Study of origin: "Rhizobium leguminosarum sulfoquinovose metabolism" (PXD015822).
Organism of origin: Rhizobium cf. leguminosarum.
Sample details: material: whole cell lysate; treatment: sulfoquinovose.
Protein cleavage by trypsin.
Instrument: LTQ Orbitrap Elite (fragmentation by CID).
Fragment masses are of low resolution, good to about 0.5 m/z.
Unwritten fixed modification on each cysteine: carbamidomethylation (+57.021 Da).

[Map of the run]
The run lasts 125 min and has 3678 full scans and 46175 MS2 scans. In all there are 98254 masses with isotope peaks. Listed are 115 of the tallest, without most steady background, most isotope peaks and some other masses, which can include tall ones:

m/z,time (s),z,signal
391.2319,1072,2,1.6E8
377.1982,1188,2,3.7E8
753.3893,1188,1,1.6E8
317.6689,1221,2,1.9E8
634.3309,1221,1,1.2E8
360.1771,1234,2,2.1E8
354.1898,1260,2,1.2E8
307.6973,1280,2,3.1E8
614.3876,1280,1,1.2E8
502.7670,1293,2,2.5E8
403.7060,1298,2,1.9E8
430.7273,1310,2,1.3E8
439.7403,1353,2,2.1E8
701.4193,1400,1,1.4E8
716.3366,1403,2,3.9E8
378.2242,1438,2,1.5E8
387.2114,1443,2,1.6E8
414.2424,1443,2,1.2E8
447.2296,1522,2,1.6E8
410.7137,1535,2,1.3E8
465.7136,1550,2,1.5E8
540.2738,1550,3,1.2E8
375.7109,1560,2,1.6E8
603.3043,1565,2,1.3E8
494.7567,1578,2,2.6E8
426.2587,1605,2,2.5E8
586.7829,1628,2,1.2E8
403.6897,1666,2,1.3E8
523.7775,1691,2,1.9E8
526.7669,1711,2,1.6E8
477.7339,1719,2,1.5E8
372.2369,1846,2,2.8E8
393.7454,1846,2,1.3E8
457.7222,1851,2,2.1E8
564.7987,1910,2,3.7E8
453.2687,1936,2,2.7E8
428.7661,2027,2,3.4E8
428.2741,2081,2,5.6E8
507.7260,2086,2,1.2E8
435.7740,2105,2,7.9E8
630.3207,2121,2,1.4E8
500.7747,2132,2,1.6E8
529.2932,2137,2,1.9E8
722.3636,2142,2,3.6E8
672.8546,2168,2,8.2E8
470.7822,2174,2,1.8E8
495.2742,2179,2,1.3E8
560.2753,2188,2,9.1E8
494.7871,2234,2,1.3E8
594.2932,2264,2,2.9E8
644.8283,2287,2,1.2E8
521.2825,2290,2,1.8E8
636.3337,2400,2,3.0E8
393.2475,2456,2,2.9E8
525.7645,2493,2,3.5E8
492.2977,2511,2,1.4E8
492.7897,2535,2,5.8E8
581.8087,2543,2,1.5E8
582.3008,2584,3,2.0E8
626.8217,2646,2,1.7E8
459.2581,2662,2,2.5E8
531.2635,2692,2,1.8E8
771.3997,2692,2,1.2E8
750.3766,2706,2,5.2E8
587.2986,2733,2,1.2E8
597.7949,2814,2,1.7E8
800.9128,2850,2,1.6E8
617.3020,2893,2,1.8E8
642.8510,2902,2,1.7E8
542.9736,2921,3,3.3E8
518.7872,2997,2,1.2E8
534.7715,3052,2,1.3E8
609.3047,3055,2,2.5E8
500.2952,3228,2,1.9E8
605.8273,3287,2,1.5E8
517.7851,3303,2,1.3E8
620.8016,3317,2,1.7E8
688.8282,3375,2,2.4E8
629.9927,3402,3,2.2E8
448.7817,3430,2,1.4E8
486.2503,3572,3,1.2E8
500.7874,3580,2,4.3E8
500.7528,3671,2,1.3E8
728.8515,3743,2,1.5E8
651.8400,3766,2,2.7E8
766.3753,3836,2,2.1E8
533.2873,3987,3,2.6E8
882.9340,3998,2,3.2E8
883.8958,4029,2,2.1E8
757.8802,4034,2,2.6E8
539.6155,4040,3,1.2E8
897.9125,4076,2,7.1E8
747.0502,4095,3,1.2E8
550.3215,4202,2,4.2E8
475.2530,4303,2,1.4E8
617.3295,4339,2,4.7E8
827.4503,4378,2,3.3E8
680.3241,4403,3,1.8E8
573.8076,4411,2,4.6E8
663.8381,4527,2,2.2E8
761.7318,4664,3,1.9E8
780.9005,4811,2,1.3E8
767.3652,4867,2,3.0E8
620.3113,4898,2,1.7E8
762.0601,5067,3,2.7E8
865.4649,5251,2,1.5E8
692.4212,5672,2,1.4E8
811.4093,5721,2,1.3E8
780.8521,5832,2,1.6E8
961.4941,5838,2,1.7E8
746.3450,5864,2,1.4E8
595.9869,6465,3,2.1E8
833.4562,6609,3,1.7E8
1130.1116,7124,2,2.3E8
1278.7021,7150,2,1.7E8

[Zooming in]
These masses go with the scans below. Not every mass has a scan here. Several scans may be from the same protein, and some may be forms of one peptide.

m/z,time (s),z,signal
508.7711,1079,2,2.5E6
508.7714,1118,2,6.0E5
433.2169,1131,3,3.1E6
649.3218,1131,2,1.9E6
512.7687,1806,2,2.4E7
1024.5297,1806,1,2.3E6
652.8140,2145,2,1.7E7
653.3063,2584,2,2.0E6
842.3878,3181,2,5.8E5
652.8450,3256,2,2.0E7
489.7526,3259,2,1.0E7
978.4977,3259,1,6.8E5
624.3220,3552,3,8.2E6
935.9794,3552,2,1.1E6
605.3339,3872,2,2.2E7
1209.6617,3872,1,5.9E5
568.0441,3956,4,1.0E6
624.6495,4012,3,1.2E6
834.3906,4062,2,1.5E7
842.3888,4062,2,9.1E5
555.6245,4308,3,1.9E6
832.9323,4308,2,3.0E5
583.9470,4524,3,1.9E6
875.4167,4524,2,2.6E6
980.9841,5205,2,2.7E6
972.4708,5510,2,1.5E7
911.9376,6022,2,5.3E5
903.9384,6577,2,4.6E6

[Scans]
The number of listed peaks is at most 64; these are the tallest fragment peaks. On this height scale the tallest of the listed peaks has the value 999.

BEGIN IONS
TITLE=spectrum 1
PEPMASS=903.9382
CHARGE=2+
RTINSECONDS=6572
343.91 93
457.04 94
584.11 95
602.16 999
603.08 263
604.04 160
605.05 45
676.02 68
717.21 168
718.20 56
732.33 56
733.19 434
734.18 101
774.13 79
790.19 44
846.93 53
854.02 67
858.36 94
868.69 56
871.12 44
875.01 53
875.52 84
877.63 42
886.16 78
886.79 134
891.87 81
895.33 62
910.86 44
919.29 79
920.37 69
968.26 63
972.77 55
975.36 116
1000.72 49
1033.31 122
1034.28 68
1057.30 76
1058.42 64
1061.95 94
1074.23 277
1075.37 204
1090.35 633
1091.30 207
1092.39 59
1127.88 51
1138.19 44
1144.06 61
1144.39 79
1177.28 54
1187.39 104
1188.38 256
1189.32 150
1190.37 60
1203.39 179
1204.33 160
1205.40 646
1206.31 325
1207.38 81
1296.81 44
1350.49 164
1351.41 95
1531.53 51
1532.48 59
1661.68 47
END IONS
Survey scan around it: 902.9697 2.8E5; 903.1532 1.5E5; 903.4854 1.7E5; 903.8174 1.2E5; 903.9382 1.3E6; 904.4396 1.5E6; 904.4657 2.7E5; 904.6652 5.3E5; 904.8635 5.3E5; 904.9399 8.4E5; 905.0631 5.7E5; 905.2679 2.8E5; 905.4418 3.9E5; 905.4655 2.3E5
Explained peaks: y5 (602.16), y6 +M (733.19), y7 +W (919.29), y8 +N (1033.31), y9 +G (1090.35), y10 +L (1203.39), y11 +F (1350.49), y12++ +I (732.33), b3 +DID (343.91), b4 +I (457.04), b6 +FL (717.21), b7 +G (774.13), b9 +NW (1074.23), b10 +M (1205.40), b13 +PTQ (1531.53), y5-H2O (584.11), b9-NH3 (1057.30), b10-H2O (1187.39), b10-NH3 (1188.38), y5 isotope (603.08), b6 isotope (718.20), y6 isotope (734.18), y8 isotope (1034.28), b9-NH3 isotope (1058.42), b9 isotope (1075.37), y9 isotope (1091.30), b10-NH3 isotope (1189.32), y10 isotope (1204.33), b10 isotope (1206.31), y11 isotope (1351.41), b13 isotope (1532.48)
Possible peptides: {"DIDIFLGNWMPTQEK": "99%"}
From: Choline ABC transporter substrate-binding protein (choX, A0A6P0B2R0, Rhizobium leguminosarum)

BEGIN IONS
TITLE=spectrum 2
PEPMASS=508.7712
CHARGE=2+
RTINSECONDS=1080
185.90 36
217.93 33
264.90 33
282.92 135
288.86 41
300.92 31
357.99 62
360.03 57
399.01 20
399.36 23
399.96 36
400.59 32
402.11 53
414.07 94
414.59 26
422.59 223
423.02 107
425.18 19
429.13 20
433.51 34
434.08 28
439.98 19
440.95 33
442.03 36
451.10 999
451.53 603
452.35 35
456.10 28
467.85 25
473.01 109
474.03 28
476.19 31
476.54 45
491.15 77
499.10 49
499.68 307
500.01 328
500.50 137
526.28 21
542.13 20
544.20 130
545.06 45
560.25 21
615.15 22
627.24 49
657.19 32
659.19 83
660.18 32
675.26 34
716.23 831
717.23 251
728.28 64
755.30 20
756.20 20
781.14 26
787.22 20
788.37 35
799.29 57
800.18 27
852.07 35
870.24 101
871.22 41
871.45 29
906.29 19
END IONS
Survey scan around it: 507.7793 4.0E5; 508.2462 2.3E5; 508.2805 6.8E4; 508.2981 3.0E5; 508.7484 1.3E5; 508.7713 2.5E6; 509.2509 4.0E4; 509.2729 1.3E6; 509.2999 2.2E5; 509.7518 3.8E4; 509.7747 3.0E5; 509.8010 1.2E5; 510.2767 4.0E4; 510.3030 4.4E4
Explained peaks: y2 +AK (217.93), y4 +AA (360.03), y6 +AL (544.20), y7 +D (659.19), y8 +G (716.23), y9++ +K (422.59), y10++ +G (451.10), b3 +DGK (300.92), b4 +G (357.99), b5 +D (473.01), b7 +AL (657.19), b8 +A (728.28), b9 +A (799.29), b10 +A (870.24), b3-H2O (282.92), b9-H2O (781.14), y9-H2O++ or y9-NH3++ (414.07), p-H2O++ (500.01), b5 isotope (474.03), y6 isotope (545.06), y7 isotope (660.18), y8 isotope (717.23), b9 isotope (800.18), b10 isotope (871.22)
Possible peptides: {"DGKGDALAAAK": "98%"}
From: Choline ABC transporter substrate-binding protein (choX, A0A6P0B2R0, Rhizobium leguminosarum)

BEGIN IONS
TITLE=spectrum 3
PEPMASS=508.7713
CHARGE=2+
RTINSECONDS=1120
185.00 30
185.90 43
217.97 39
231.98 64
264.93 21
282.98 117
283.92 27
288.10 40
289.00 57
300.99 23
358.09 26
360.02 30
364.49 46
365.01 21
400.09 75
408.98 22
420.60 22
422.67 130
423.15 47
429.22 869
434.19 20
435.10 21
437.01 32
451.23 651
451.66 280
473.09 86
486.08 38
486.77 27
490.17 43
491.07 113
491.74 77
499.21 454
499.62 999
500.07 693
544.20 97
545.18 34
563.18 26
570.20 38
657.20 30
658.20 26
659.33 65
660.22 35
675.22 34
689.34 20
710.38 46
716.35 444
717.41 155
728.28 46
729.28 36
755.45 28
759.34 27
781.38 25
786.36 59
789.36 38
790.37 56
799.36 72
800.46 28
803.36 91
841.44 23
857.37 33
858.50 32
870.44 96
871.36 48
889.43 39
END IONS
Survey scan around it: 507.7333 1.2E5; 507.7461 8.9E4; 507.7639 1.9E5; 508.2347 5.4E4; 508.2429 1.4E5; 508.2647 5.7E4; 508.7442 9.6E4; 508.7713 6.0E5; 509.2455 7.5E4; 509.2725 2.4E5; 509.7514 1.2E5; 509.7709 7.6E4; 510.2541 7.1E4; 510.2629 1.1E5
Same precursor as scan 2. Shared peaks include scan 2's b7, b8, b9, b10, y7, y8, y9++ and y10++.
Explained peaks: y7 (659.33), y8 +G (716.35), y9++ +K (422.67), y10++ +G (451.23), b4 (358.09), b5 +D (473.09), b6 +A (544.20), b7 +L (657.20), b8 +A (728.28), b9 +A (799.36), b10 +A (870.44), b3-H2O (282.98), b8-H2O (710.38), b9-H2O (781.38), p-H2O++ (499.62), b6 isotope (545.18), y7 isotope (660.22), y8 isotope (717.41), b9 isotope (800.46), b10 isotope (871.36)
Possible peptides: {"DGKGDALAAAK": "98%"}
From: Choline ABC transporter substrate-binding protein (choX, A0A6P0B2R0, Rhizobium leguminosarum)

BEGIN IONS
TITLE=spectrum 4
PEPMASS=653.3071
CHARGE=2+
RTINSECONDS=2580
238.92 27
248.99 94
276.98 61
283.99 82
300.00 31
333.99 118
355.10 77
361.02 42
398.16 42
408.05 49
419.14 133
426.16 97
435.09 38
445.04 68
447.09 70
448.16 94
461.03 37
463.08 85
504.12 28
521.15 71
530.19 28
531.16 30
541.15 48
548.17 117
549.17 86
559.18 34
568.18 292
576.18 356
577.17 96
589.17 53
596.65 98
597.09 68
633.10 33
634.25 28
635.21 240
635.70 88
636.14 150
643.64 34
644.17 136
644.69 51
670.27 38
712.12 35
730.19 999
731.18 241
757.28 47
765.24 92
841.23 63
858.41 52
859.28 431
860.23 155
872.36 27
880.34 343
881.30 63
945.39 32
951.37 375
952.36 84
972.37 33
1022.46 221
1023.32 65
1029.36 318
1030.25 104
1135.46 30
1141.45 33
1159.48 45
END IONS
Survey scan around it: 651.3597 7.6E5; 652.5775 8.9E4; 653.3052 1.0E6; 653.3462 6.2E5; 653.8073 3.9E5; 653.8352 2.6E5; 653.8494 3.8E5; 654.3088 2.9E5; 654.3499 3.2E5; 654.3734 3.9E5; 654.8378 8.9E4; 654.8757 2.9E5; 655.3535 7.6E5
Explained peaks: y4 (461.03), y6 +GN(deam) (633.10), y7 +P (730.19), y8 +E (859.28), y9 +I (972.37), y10 +G (1029.36), y11++ +Y (596.65), b2 +IY (276.98), b3 +G (333.99), b4 +I (447.09), y8-H2O (841.23), a2 (248.99), a4 (419.14), a5 (548.17), b5 or y5 (576.18), p-H2O++ (644.17), y7 isotope (731.18), y8 isotope (860.23), y10 isotope (1030.25)
Possible peptides: {"IYGIEPGN(deam)DGNR": "20%", "IYGIEPGNDGN(deam)R": "15%"}
Localization is not certain.
From: Choline ABC transporter substrate-binding protein (choX, A0A6P0B2R0, Rhizobium leguminosarum), if the peptide is right

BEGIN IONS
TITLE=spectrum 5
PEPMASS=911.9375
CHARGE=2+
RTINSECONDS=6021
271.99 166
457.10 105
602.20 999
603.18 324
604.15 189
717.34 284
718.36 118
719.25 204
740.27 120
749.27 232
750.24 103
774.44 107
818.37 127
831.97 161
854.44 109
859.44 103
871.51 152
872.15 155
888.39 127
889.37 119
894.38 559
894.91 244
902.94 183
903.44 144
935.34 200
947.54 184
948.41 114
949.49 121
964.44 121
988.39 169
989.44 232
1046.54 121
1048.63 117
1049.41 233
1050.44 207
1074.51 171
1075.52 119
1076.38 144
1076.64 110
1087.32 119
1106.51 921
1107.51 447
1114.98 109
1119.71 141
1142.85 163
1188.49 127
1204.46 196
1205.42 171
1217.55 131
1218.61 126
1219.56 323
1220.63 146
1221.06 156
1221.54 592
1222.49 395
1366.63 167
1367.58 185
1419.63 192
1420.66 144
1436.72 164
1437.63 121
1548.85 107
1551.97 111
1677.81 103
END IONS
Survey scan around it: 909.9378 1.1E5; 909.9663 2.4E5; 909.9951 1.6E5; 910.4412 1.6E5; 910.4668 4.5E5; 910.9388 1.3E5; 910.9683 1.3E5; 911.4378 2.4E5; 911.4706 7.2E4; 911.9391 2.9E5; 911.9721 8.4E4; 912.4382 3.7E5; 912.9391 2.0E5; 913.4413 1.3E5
Against scan 1, the neutral mass is about 16.00 Da heavier. Shared peaks include scan 1's b4, b6, b7, b9 and y5. Shifted by that mass: scan 1's b10 to 1221.54, y6 to 749.27, y7 to 935.34, y8 to 1049.41, y9 to 1106.51.
Explained peaks: y5 (602.20), y6 +M(ox) (749.27), y7 +W (935.34), y8 +N (1049.41), y9 +G (1106.51), y10 +L (1219.56), y11 +F (1366.63), y12++ +I (740.27), y14++ +ID (854.44), b4 (457.10), b6 +FL (717.34), b7 +G (774.44), b8 +N (888.39), b9 +W (1074.51), b10 +M(ox) (1221.54), b12 +PT (1419.63), b10-NH3 (1204.46), p-H2O++ (902.94), y5 isotope (603.18), b6 isotope (718.36), y6 isotope (750.24), b9 isotope (1075.52), y9 isotope (1107.51), b10-NH3 isotope (1205.42), y10 isotope (1220.63), b10 isotope (1222.49), b12 isotope (1420.66)
Possible peptides: {"DIDIFLGNWM(ox)PTQEK": "99%"}
From: Choline ABC transporter substrate-binding protein (choX, A0A6P0B2R0, Rhizobium leguminosarum)

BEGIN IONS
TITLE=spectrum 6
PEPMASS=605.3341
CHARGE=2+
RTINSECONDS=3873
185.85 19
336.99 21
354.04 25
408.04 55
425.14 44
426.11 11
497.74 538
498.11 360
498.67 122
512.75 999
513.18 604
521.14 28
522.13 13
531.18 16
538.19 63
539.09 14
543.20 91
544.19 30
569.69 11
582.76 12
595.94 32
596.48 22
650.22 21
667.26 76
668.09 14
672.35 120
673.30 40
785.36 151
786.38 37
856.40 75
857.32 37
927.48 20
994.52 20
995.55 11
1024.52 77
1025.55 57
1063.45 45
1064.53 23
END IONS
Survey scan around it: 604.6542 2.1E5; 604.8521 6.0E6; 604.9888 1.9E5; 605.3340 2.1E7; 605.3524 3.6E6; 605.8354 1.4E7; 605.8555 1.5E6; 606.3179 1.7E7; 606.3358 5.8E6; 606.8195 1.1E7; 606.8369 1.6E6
Explained peaks: y4 (543.20), y5 +E (672.35), y6 +L (785.36), y7 +A (856.40), y8 +A (927.48), y9 +P (1024.52), y9++ (512.75), b4 (354.04), b5 +A (425.14), b6 +L (538.19), b7 +E (667.26), b10 +PWL (1063.45), b4-NH3 (336.99), b5-NH3 (408.04), b6-NH3 (521.14), b7-NH3 (650.22), p-H2O++ (596.48), b5 isotope (426.11), b6-NH3 isotope (522.13), b6 isotope (539.09), y4 isotope (544.19), b7 isotope (668.09), y5 isotope (673.30), y6 isotope (786.38), y7 isotope (857.32), y9 isotope (1025.55), b10 isotope (1064.53)
Possible peptides: {"ANPAALEPWLK": "99%"}
From: Choline ABC transporter substrate-binding protein (choX, A0A6P0B2R0, Rhizobium leguminosarum)

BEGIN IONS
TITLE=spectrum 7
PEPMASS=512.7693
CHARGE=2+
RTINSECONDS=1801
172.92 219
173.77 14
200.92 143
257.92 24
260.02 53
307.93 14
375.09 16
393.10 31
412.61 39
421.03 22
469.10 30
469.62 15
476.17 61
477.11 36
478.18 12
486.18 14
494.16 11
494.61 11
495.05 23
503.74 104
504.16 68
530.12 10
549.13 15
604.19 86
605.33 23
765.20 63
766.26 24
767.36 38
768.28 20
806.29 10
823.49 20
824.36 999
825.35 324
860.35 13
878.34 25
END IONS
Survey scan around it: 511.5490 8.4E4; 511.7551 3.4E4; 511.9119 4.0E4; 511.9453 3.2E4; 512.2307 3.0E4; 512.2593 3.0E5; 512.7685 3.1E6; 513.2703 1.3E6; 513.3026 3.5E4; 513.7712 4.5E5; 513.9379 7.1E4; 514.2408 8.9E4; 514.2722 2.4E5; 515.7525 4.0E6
Explained peaks: y2 +IK (260.02), y3 +D (375.09), y4 +T (476.17), y5 +Q (604.19), y6 +Y (767.36), y7 +G (824.36), y7++ (412.61), y8++ +I (469.10), b2 +SI (200.92), b3 +G (257.92), b4 +Y (421.03), b5 +Q (549.13), b7 +TD (765.20), b8 +I (878.34), y7-H2O (806.29), a2 (172.92), a4 (393.10), p-H2O++ (503.74), y5 isotope (605.33), b7 isotope (766.26), y6 isotope (768.28), y7 isotope (825.35)
Possible peptides: {"SIGYQTDIK": "99%"}
From: Choline ABC transporter substrate-binding protein (choX, A0A6P0B2R0, Rhizobium leguminosarum)

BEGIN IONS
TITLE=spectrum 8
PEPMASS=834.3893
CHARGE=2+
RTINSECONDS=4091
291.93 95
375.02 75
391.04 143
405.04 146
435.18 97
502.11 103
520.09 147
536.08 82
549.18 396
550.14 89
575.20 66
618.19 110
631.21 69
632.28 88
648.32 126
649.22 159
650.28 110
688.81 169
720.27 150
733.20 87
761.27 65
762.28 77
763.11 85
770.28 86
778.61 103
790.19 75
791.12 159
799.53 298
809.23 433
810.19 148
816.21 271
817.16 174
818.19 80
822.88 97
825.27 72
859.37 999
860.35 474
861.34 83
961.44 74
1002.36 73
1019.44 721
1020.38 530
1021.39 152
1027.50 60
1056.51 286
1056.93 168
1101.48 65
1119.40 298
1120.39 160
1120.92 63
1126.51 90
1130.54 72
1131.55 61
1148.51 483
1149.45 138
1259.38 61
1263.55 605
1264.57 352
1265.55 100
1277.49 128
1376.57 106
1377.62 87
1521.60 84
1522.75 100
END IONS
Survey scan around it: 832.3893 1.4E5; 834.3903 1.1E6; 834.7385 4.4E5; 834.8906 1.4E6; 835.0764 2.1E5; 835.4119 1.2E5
Explained peaks: y3 +MLK (391.04), y5 +GT (549.18), y6 +V (648.32), y7 +N (762.28), y8 +P (859.37), y9 +C (1019.44), y10 +E (1148.51), y10++ (575.20), y11 +D (1263.55), y11++ (632.28), y12 +L (1376.57), y12++ (688.81), y13++ +Y (770.28), b3 +AGY (291.93), b4 +L (405.04), b5 +D (520.09), b6 +E (649.22), b7 +C (809.23), b10 +PNV (1119.40), b12 +GT (1277.49), b14 +ML (1521.60), y10-H2O (1130.54), b5-H2O (502.11), b6-H2O (631.21), b10-H2O (1101.48), b12-H2O (1259.38), p-H2O++ (825.27), y5 isotope (550.14), b7 isotope (810.19), y8 isotope (860.35), b10 isotope (1120.39), y10-H2O isotope (1131.55), y10 isotope (1149.45), y11 isotope (1264.57), y12 isotope (1377.62)
Possible peptides: {"AGYLDECPNVGTMLK": "99%"}
From: Choline ABC transporter substrate-binding protein (choX, A0A6P0B2R0, Rhizobium leguminosarum)

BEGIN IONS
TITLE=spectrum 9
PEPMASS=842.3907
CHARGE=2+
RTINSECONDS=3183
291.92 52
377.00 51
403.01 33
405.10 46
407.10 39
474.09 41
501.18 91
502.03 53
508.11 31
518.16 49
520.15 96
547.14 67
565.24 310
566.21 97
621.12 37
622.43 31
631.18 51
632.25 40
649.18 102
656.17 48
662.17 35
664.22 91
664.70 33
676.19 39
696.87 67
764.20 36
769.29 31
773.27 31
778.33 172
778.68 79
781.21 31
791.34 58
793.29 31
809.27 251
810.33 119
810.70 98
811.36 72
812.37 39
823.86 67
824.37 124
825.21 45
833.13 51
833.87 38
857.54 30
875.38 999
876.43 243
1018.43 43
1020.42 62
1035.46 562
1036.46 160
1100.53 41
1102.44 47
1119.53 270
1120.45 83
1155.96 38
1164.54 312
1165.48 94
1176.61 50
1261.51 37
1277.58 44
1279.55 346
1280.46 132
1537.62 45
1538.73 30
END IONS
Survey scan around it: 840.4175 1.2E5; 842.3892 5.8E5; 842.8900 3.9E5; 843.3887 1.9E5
Against scan 8, the neutral mass is about 16.00 Da heavier. Shared peaks include scan 8's b4, b5, b6, b7, b10 and b12. Moved by the same mass: scan 8's y3 to 407.10, y5 to 565.24, y6 to 664.22, y7 to 778.33, y8 to 875.38.
Explained peaks: y3 +M(ox)LK (407.10), y4 +T (508.11), y5 +G (565.24), y6 +V (664.22), y7 +N (778.33), y8 +P (875.38), y9 +C (1035.46), y9++ (518.16), y10 +E (1164.54), y11 +D (1279.55), y12++ +L (696.87), b4 (405.10), b5 +D (520.15), b6 +E (649.18), b7 +C (809.27), b9 +PN (1020.42), b10 +V (1119.53), b12 +GT (1277.58), y5-H2O (547.14), y8-H2O (857.54), y9-NH3 (1018.43), y11-H2O (1261.51), b6-H2O (631.18), b7-H2O (791.34), b10-NH3 (1102.44), y5 isotope (566.21), b7 isotope (810.33), y8 isotope (876.43), y9 isotope (1036.46), b10 isotope (1120.45), y10 isotope (1165.48), y11 isotope (1280.46)
Possible peptides: {"AGYLDECPNVGTM(ox)LK": "99%"}
From: Choline ABC transporter substrate-binding protein (choX, A0A6P0B2R0, Rhizobium leguminosarum)

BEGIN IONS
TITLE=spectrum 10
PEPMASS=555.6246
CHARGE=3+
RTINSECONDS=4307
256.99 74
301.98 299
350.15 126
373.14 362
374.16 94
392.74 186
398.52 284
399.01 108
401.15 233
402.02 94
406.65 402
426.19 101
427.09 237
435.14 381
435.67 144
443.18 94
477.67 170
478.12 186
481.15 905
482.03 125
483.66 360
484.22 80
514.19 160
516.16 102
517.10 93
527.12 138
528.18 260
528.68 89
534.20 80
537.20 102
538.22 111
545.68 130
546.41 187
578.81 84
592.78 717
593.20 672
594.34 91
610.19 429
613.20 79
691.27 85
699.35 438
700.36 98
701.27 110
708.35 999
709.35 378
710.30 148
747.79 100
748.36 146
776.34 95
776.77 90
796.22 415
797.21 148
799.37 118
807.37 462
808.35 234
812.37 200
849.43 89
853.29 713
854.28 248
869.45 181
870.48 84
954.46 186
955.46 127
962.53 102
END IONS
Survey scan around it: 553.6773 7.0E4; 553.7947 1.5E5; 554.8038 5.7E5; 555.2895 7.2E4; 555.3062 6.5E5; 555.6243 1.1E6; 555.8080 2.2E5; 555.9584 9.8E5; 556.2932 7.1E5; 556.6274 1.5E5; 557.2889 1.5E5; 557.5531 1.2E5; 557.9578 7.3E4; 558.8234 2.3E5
Explained peaks: y4 (481.15), y5 +E (610.19), y6 +W (796.22), y7 +G (853.29), y7++ (427.09), y8++ +L (483.66), b3 +AGK (256.99), b7 (699.35), b7++ (350.15), b8 +L (812.37), b8++ (406.65), b9 +G (869.45), b9++ (435.14), b10++ +W (528.18), b11++ +E (592.78), b6-H2O (534.20), y4 isotope (482.03), b7 isotope (700.36), y6 isotope (797.21), y7 isotope (854.28), b9 isotope (870.48)
Possible peptides: {"AGKPVVFLGWEPHPM": "99%"}
From: Choline ABC transporter substrate-binding protein (choX, A0A6P0B2R0, Rhizobium leguminosarum)

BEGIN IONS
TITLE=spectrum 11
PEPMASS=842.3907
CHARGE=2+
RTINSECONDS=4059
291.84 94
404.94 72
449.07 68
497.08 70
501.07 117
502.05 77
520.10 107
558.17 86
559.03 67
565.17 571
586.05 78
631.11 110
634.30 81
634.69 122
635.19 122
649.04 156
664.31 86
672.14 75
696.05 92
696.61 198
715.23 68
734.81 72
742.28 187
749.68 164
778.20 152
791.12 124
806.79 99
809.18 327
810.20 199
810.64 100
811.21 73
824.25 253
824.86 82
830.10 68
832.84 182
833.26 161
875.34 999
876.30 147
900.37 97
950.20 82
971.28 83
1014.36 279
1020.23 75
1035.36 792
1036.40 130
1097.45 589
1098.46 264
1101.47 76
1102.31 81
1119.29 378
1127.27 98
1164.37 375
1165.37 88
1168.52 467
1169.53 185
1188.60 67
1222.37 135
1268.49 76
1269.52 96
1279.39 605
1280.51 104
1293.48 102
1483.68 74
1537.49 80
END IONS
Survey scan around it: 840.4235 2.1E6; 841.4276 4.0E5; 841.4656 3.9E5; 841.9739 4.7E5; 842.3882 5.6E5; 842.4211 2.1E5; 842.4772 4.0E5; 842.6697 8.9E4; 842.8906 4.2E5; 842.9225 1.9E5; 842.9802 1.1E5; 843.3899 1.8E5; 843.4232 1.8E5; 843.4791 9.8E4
The same precursor as scan 9, but 15 min later. The peaks in common include scan 9's b10, y5, y6, y8, y9, y10, y11 and y12++.
Explained peaks: y5 (565.17), y6 +V (664.31), y8 +PN (875.34), y9 +C (1035.36), y10 +E (1164.37), y11 +D (1279.39), y12++ +L (696.61), y14++ +GY (806.79), b3 +AGY (291.84), b4 +L (404.94), b5 +D (520.10), b6 +E (649.04), b7 +C (809.18), b9 +PN (1020.23), b10 +V (1119.29), b14 (1537.49), b6-H2O (631.11), b7-H2O (791.12), b10-H2O (1101.47), b10-NH3 (1102.31), y7 or y13++ (778.20), p-H2O++ (833.26), b7 isotope (810.20), y8 isotope (876.30), y9 isotope (1036.40), y10 isotope (1165.37), y11 isotope (1280.51)
Possible peptides: {"AGYLDECPNVGTM(ox)LK": "99%"}
From: Choline ABC transporter substrate-binding protein (choX, A0A6P0B2R0, Rhizobium leguminosarum)

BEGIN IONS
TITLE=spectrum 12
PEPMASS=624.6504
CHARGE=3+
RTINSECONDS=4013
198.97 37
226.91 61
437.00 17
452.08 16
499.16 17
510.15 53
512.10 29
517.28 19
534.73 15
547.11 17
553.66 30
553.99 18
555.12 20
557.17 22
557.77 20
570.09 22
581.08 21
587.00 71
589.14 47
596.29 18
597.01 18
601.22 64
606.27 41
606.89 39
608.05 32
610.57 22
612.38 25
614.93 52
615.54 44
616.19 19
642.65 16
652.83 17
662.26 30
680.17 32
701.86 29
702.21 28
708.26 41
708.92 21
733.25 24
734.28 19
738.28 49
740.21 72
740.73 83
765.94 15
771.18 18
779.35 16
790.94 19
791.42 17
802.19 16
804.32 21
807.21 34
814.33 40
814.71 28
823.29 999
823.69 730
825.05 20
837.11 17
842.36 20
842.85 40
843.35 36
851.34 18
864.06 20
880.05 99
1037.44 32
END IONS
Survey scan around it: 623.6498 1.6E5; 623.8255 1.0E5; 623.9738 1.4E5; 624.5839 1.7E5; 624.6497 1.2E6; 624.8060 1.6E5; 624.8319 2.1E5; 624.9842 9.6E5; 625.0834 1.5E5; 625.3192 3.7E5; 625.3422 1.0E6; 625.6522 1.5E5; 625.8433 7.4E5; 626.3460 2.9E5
Explained peaks: y5 (662.26), y6 +A (733.25), y7 +A (804.32), y13++ (708.26), y15++ +DD (823.29), y16++ +L (880.05)
Possible peptides: {"ILDDGKEPEAAASEWLK": "99%"}
From: Choline ABC transporter substrate-binding protein (choX, A0A6P0B2R0, Rhizobium leguminosarum) (or a close relative)

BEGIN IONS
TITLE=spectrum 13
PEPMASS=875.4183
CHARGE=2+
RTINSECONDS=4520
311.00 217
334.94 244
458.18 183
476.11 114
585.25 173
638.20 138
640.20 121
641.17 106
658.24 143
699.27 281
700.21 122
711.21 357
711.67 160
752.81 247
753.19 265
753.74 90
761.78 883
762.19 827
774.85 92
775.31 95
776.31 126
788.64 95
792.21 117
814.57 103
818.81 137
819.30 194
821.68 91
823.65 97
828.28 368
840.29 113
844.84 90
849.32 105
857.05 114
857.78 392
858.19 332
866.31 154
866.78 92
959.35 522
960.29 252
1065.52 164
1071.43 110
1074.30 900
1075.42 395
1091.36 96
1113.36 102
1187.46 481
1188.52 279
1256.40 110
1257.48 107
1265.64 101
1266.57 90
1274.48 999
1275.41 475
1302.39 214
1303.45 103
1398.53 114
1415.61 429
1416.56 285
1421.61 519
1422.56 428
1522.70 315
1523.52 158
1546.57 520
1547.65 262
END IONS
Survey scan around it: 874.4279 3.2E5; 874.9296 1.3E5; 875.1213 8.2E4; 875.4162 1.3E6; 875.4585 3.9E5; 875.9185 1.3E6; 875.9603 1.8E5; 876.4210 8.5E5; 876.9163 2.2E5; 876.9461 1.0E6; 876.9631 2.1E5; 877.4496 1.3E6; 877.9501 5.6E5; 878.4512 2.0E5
Explained peaks: y5 (585.25), y6 +N (699.27), y7 +E (828.28), y8 +M (959.35), y9 +D (1074.30), y10 +L (1187.46), y11 +S (1274.48), y12 +F (1421.61), y12++ (711.21), y13 +T (1522.70), y13++ (761.78), b4 (476.11), b11 (1302.39), b12 +I (1415.61), b13 +M (1546.57), b3-H2O (311.00), b4-H2O (458.18), b6-H2O (658.24), b12-NH3 (1398.53), p-H2O++ (866.31), y6 isotope (700.21), y8 isotope (960.29), y9 isotope (1075.42), y10 isotope (1188.52), y11 isotope (1275.41), b11 isotope (1303.45), b12 isotope (1416.56), y12 isotope (1422.56), y13 isotope (1523.52), b13 isotope (1547.65)
Possible peptides: {"NLTFSLDMENHIMGK": "99%"}
From: Choline ABC transporter substrate-binding protein (choX, A0A6P0B2R0, Rhizobium leguminosarum)

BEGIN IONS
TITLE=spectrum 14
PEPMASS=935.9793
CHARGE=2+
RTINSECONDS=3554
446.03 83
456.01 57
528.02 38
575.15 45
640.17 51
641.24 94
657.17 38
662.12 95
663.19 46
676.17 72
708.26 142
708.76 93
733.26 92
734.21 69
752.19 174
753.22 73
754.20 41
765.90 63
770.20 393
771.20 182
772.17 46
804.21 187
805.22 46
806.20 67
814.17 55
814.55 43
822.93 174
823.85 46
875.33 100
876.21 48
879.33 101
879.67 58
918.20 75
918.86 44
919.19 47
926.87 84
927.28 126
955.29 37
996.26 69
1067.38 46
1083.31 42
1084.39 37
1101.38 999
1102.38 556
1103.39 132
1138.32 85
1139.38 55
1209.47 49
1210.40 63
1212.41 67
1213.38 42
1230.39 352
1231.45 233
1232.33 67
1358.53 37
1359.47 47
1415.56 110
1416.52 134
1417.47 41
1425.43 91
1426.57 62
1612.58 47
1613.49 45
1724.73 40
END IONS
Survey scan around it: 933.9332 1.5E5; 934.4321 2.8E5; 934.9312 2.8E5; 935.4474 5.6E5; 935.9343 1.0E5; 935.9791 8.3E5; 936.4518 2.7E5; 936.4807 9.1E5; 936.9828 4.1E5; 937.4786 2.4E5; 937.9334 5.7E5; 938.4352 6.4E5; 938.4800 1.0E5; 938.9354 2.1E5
Explained peaks: y3 +WLK (446.03), y4 +E (575.15), y5 +S (662.12), y6 +A (733.26), y7 +A (804.21), y8 +A (875.33), y10 +PE (1101.38), y11 +E (1230.39), y12 +K (1358.53), y13 +G (1415.56), y13++ (708.26), y14++ +D (765.90), y15++ +N (822.93), y16++ +L (879.33), b4 (456.01), b6 +GK (641.24), b7 +E (770.20), b9 +PE (996.26), b10 +A (1067.38), b11 +A (1138.32), b12 +A (1209.47), b14 +SE (1425.43), b15++ +W (806.20), b16 +L (1724.73), y10-H2O (1083.31), y11-H2O (1212.41), b7-H2O (752.19), p-H2O++ (926.87), y5 isotope (663.19), b7 isotope (771.20), y7 isotope (805.22), y8 isotope (876.21), y10 isotope (1102.38), b11 isotope (1139.38), y11 isotope (1231.45), b14 isotope (1426.57)
Possible peptides: {"ILNDGKEPEAAASEWLK": "99%"}
From: Choline ABC transporter substrate-binding protein (choX, A0A6P0B2R0, Rhizobium leguminosarum)

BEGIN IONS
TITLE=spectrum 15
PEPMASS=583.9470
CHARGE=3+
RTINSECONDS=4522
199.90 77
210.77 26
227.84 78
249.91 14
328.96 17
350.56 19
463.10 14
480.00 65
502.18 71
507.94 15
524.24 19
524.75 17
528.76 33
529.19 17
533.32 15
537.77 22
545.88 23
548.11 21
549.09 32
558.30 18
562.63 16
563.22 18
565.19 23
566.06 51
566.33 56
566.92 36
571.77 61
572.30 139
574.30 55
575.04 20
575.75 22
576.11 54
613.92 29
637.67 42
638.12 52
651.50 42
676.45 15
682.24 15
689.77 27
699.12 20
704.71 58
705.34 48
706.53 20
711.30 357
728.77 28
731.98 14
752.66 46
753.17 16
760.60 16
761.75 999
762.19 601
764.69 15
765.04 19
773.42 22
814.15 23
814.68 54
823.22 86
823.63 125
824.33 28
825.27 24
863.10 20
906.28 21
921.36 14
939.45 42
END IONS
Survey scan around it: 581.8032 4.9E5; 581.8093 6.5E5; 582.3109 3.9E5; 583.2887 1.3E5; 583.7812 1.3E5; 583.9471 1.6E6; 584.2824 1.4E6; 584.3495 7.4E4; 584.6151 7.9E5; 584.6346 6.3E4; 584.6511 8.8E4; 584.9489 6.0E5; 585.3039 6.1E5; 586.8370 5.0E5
Explained peaks: y9++ (537.77), y12++ +FSL (711.30), y13++ +T (761.75)
Possible peptides: {"NLTFSLDMENHIMGK": "99%"}
From: Choline ABC transporter substrate-binding protein (choX, A0A6P0B2R0, Rhizobium leguminosarum)

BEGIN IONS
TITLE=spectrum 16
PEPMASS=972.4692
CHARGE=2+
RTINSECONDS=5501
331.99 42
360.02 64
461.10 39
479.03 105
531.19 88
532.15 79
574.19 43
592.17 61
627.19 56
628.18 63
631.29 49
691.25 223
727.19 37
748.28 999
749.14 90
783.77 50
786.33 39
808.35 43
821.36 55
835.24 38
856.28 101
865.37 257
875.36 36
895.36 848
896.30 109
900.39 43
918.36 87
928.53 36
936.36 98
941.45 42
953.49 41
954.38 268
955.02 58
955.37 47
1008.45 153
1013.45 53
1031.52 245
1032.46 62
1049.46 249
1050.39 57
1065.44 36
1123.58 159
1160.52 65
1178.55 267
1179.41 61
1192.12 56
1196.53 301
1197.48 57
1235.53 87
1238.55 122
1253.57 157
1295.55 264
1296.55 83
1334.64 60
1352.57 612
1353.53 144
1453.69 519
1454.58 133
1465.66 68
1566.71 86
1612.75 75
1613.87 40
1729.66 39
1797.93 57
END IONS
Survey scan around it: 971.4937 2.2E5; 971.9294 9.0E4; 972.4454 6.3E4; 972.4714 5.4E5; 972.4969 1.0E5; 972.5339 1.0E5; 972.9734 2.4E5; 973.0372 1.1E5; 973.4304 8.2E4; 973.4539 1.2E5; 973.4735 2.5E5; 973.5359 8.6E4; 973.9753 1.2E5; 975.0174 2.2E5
Explained peaks: y5 (479.03), y7 +PD (691.25), y8 +G (748.28), y9 +F (895.36), y10 +I (1008.45), y11 +D (1123.58), y12 +D (1238.55), y13 +G (1295.55), y14 +G (1352.57), y15 +T (1453.69), y15++ (727.19), y16 +L (1566.71), y16++ (783.77), y17 +Y (1729.66), y17++ (865.37), b5 (592.17), b8 +GGD (821.36), b9 +D (936.36), b10 +I (1049.46), b11 +F (1196.53), b12 +G (1253.57), b14 +PD (1465.66), b15 +F (1612.75), b18 +GGA (1797.93), y5-H2O (461.10), y14-H2O (1334.64), y17-H2O++ (856.28), b3-H2O (360.02), b5-H2O (574.19), b6-H2O (631.29), b9-H2O (918.36), b10-H2O (1031.52), b11-H2O (1178.55), b12-H2O (1235.53), y8 isotope (749.14), y9 isotope (896.30), b10 isotope (1050.39), b11-H2O isotope (1179.41), b11 isotope (1197.48), y13 isotope (1296.55), y14 isotope (1353.53), y15 isotope (1454.58), b15 isotope (1613.87)
Possible peptides: {"LTYLTGGDDIFGPDFGGAK": "99%"}
From: Choline ABC transporter substrate-binding protein (choX, A0A6P0B2R0, Rhizobium leguminosarum)

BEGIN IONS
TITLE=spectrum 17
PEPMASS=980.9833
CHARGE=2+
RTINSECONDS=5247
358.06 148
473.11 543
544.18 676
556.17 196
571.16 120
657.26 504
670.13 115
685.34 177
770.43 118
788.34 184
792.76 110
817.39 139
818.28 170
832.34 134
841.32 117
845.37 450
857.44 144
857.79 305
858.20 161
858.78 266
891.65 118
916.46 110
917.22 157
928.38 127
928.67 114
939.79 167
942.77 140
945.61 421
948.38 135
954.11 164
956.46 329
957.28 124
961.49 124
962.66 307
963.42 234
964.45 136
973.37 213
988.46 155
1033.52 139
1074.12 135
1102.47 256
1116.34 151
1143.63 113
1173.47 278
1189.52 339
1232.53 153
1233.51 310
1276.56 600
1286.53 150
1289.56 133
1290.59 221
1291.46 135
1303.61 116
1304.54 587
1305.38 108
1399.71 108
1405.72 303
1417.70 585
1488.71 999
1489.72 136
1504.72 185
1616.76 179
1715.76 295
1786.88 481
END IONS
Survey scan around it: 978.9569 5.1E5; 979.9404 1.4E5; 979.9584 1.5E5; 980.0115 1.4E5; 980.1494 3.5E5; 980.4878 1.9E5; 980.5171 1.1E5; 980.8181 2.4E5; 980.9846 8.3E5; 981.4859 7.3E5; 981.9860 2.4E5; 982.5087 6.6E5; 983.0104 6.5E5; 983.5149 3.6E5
Explained peaks: y4 (473.11), y5 +A (544.18), y6 +L (657.26), y7 +M (788.34), y8 +G (845.37), y9 +Q (973.37), y10 +E (1102.47), y11 +S (1189.52), y12 +S (1276.56), y13 +E (1405.72), y14 +V (1504.72), b3 +DLE (358.06), b5 +VV (556.17), b6 +E (685.34), b9 +SSE (988.46), b10 +Q (1116.34), b11 +G (1173.47), b12 +M (1304.54), b13 +L (1417.70), b14 +A (1488.71), b15 +Q (1616.76), b16 +V (1715.76), b17 +A (1786.88), y7-H2O (770.43), b8-H2O (841.32), b12-H2O (1286.53), b13-H2O (1399.71), b12 isotope (1305.38), b14 isotope (1489.72)
Possible peptides: {"DLEVVESSEQGMLAQVAR": "99%"}
From: Choline ABC transporter substrate-binding protein (choX, A0A6P0B2R0, Rhizobium leguminosarum)

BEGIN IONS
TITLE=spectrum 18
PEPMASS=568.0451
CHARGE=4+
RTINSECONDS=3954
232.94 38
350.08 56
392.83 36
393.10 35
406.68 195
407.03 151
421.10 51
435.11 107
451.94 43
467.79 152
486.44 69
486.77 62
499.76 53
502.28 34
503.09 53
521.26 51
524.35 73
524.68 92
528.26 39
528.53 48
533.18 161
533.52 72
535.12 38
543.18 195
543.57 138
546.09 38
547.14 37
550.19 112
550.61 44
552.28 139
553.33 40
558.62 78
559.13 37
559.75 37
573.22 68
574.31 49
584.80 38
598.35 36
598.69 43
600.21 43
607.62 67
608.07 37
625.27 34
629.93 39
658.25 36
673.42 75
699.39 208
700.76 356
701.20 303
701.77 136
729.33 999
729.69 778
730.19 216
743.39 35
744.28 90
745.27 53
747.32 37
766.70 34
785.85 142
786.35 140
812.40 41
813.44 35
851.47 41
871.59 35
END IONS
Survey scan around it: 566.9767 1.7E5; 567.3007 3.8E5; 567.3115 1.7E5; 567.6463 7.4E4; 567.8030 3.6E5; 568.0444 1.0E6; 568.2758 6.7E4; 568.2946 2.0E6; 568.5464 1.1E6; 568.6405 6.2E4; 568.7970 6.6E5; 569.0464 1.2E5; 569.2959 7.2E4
Relative to scan 10, the neutral mass is about 604.30 Da heavier. The peaks in common include that scan's b7, b8 and b8++. Moved by the same mass, divided by the ion's charge: scan 10's y7++ to 729.33 (y12++ here), y8++ to 785.85 (y13++ here).
Explained peaks: y9++ (543.18), y11++ +WE (700.76), y12++ +G (729.33), y13++ +L (785.85), b6 (552.28), b7 +F (699.39), b8 +L (812.40), b8++ (406.68), b9++ or b5-H2O (435.11), y11+++ or b13-H2O+++ (467.79), b6 isotope (553.33)
Possible peptides: {"AGKPVVFLGWEPHPMNTNFK": "90%"}
From: Choline ABC transporter substrate-binding protein (choX, A0A6P0B2R0, Rhizobium leguminosarum)

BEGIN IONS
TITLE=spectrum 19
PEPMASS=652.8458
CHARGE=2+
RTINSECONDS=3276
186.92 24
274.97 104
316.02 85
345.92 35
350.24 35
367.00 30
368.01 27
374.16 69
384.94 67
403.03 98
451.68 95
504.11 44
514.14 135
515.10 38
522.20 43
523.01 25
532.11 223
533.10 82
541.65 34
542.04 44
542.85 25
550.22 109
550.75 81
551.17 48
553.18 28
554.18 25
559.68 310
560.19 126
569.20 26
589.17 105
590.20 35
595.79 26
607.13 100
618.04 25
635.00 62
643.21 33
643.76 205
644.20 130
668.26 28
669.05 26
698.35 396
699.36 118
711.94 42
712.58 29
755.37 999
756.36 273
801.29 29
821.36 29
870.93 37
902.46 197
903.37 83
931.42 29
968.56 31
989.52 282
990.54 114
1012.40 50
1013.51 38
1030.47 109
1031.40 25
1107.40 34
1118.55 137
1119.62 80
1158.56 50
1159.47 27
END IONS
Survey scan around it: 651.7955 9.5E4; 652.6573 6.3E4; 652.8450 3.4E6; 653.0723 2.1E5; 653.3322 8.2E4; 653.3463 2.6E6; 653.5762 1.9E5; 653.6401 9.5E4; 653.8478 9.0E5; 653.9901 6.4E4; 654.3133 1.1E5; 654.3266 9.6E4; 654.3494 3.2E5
Explained peaks: y3 +GAK (274.97), y4 +V (374.16), y7 +PNL (698.35), y8 +G (755.37), y9 +F (902.46), y9++ (451.68), y10 +S (989.52), y11 +E (1118.55), y11++ (559.68), b2 +SV (186.92), b3 +E (316.02), b4 +S (403.03), b5 +F (550.22), b6 +G (607.13), b9 +PNL (931.42), b10 +V (1030.47), b12 +GA (1158.56), y11-H2O++ (550.75), b5-H2O (532.11), b6-H2O (589.17), b8-NH3 (801.29), b10-H2O (1012.40), a5 (522.20), p-H2O++ (643.76), b5-H2O isotope (533.10), b6-H2O isotope (590.20), y7 isotope (699.36), y8 isotope (756.36), y9 isotope (903.37), y10 isotope (990.54), b10 isotope (1031.40), y11 isotope (1119.62), b12 isotope (1159.47)
Possible peptides: {"SVESFGPNLVGAK": "99%"}
From: Choline ABC transporter substrate-binding protein (choX, A0A6P0B2R0, Rhizobium leguminosarum)

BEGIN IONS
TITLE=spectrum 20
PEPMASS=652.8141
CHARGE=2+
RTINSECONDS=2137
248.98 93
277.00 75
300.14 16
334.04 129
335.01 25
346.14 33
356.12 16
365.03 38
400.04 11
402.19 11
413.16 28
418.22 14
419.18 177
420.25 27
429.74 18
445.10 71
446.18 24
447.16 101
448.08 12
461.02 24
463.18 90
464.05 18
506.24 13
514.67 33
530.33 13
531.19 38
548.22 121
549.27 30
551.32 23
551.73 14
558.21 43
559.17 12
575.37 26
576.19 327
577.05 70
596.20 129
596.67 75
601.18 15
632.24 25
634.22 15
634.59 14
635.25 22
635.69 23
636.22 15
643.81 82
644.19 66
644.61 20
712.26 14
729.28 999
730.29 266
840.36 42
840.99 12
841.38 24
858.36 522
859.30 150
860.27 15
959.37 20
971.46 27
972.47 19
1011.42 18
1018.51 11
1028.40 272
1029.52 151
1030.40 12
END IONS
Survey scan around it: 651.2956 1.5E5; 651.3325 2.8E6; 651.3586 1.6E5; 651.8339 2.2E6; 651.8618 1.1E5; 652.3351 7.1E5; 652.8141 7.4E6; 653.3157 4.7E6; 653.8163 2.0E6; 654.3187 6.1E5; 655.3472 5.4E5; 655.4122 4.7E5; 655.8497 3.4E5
Explained peaks: y3 +GNR (346.14), y4 +D (461.02), y6 +GN (632.24), y7 +P (729.28), y7++ (365.03), y8 +E (858.36), y9 +I (971.46), y10 +G (1028.40), y10++ (514.67), y11++ +Y (596.20), b2 +IY (277.00), b3 +G (334.04), b4 +I (447.16), b5 +E (576.19), b9 (959.37), y8-H2O (840.36), a2 (248.98), a4 (419.18), a5 (548.22), p-H2O++ (643.81), b4 isotope (448.08), b5 isotope (577.05), y8 isotope (859.30), y9 isotope (972.47), y10 isotope (1029.52)
Possible peptides: {"IYGIEPGNDGNR": "99%"}
From: Choline ABC transporter substrate-binding protein (choX, A0A6P0B2R0, Rhizobium leguminosarum)

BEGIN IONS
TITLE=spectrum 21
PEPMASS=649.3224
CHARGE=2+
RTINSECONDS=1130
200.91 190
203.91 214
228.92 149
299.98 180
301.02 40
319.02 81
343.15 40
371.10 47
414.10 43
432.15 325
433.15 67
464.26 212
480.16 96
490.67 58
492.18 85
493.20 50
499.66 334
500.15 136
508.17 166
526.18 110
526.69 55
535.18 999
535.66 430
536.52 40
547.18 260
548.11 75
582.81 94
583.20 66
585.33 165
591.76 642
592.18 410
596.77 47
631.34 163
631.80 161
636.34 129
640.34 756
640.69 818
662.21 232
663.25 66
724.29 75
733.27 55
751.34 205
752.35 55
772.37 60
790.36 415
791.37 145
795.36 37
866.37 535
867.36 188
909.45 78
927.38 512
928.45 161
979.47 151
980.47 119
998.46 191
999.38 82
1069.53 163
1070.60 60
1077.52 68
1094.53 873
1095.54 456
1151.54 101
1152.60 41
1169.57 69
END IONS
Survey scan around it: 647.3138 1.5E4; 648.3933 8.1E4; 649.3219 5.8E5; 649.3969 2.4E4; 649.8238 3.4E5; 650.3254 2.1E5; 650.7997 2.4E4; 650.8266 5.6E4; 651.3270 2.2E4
Explained peaks: y2 +GK (203.91), y3 +D (319.02), y4 +L (432.15), y5 +D (547.18), y6 +D (662.21), y7 +K (790.36), y8 +H (927.38), y8++ (464.26), y9 +A (998.46), y9++ (499.66), y10 +A (1069.53), y10++ (535.18), y11++ +I (591.76), b2 +DI (228.92), b3 +A (299.98), b4 +A (371.10), b5 +H (508.17), b6 +K (636.34), b7 +D (751.34), b8 +D (866.37), b9 +L (979.47), b10 +D (1094.53), b11 +G (1151.54), y4-H2O (414.10), y7-H2O (772.37), y8-H2O (909.45), y10-H2O++ (526.18), y11-H2O++ (582.81), b7-H2O (733.27), b10-NH3 (1077.52), a2 (200.91), a4 (343.15), a5 (480.16), p-H2O++ (640.34), y4 isotope (433.15), y5 isotope (548.11), y6 isotope (663.25), b7 isotope (752.35), y7 isotope (791.37), b8 isotope (867.36), y8 isotope (928.45), b9 isotope (980.47), y9 isotope (999.38), y10 isotope (1070.60), b10 isotope (1095.54), b11 isotope (1152.60)
Possible peptides: {"DIAAHKDDLDGK": "99%"}
From: Choline ABC transporter substrate-binding protein (choX, A0A6P0B2R0, Rhizobium leguminosarum)

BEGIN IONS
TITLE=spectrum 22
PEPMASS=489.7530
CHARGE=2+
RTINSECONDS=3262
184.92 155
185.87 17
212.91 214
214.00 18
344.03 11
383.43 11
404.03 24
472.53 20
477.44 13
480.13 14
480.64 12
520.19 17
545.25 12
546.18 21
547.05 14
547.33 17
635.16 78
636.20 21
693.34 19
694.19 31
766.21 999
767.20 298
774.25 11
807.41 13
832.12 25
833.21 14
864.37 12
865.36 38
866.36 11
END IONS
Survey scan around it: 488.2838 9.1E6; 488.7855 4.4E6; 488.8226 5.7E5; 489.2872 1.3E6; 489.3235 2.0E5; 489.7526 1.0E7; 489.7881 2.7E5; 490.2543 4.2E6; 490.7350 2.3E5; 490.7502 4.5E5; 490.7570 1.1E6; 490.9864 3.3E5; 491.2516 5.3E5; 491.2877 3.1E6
Explained peaks: y5 (635.16), y6 +M (766.21), y7 +V (865.36), b2 +LV (212.91), b7 (832.12), a2 (184.92), y5 isotope (636.20), y6 isotope (767.20), b7 isotope (833.21), y7 isotope (866.36)
Possible peptides: {"LVMDMIEK": "99%"}
From: Choline ABC transporter substrate-binding protein (choX, A0A6P0B2R0, Rhizobium leguminosarum)

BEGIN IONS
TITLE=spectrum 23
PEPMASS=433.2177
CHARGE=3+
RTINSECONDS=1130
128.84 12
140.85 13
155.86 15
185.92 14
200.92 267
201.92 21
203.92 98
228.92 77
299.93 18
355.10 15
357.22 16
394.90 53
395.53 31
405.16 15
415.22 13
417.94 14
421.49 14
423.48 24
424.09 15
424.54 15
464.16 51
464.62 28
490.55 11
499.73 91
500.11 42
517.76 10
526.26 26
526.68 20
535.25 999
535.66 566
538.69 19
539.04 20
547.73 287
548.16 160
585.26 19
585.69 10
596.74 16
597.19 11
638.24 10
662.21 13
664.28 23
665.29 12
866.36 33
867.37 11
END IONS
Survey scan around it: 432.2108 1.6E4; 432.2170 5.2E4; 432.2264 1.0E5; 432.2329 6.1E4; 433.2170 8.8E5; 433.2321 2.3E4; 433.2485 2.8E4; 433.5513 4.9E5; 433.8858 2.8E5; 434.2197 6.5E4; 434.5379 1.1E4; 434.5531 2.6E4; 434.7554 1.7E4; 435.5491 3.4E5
Same neutral mass as scan 21, at another charge and at about the same time. Shared peaks include scan 21's b2, b8, y2, y8++, y9++ and y10++.
Explained peaks: y2 +GK (203.92), y7++ (395.53), y8++ +H (464.16), y9++ +A (499.73), y10++ +A (535.25), y11+++ +I (394.90), b2 +DI (228.92), b8 (866.36), b10++ +LD (547.73), y10-H2O++ (526.26), a2 (200.92), b8 isotope (867.37)
Possible peptides: {"DIAAHKDDLDGK": "99%"}
From: Choline ABC transporter substrate-binding protein (choX, A0A6P0B2R0, Rhizobium leguminosarum)

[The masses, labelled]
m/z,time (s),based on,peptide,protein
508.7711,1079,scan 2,DGKGDALAAAK,choX
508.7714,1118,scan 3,DGKGDALAAAK,choX
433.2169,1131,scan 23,DIAAHKDDLDGK,choX
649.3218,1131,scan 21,DIAAHKDDLDGK,choX
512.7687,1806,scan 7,SIGYQTDIK,choX
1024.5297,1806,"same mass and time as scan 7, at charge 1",SIGYQTDIK,choX
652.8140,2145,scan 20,IYGIEPGNDGNR,choX
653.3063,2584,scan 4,IYGIEPGN(deam)DGNR (only a guess),"choX, if the peptide is right"
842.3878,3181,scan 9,AGYLDECPNVGTM(ox)LK,choX
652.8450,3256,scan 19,SVESFGPNLVGAK,choX
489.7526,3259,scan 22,LVMDMIEK,choX
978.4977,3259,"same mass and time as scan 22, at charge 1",LVMDMIEK,choX
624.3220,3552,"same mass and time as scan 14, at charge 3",ILNDGKEPEAAASEWLK,choX
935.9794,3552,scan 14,ILNDGKEPEAAASEWLK,choX
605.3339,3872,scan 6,ANPAALEPWLK,choX
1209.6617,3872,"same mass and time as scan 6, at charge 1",ANPAALEPWLK,choX
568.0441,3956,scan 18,AGKPVVFLGWEPHPMNTNFK,choX
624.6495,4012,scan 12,ILDDGKEPEAAASEWLK,choX (or a close relative)
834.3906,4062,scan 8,AGYLDECPNVGTMLK,choX
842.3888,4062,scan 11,AGYLDECPNVGTM(ox)LK,choX
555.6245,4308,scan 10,AGKPVVFLGWEPHPM,choX
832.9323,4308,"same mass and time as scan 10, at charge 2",AGKPVVFLGWEPHPM,choX
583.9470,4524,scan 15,NLTFSLDMENHIMGK,choX
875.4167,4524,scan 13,NLTFSLDMENHIMGK,choX
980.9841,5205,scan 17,DLEVVESSEQGMLAQVAR,choX
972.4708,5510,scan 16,LTYLTGGDDIFGPDFGGAK,choX
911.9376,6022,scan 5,DIDIFLGNWM(ox)PTQEK,choX
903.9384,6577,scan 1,DIDIFLGNWMPTQEK,choX

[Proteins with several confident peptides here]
- Scans 1, 2, 3, 5, 6, 7, 8, 9, 10, 11, 12, 13, 14, 15, 16, 17, 18, 19, 20, 21, 22 and 23: 16 peptides of Choline ABC transporter substrate-binding protein (choX, A0A6P0B2R0, Rhizobium leguminosarum). These scans cover residues 58-66, 81-95, 105-117, 136-167, 174-191, 195-233, 240-297 and 303-313 of its 318 residues. 1 of the peptides could also come from a close relative. Scan 4 may belong here too.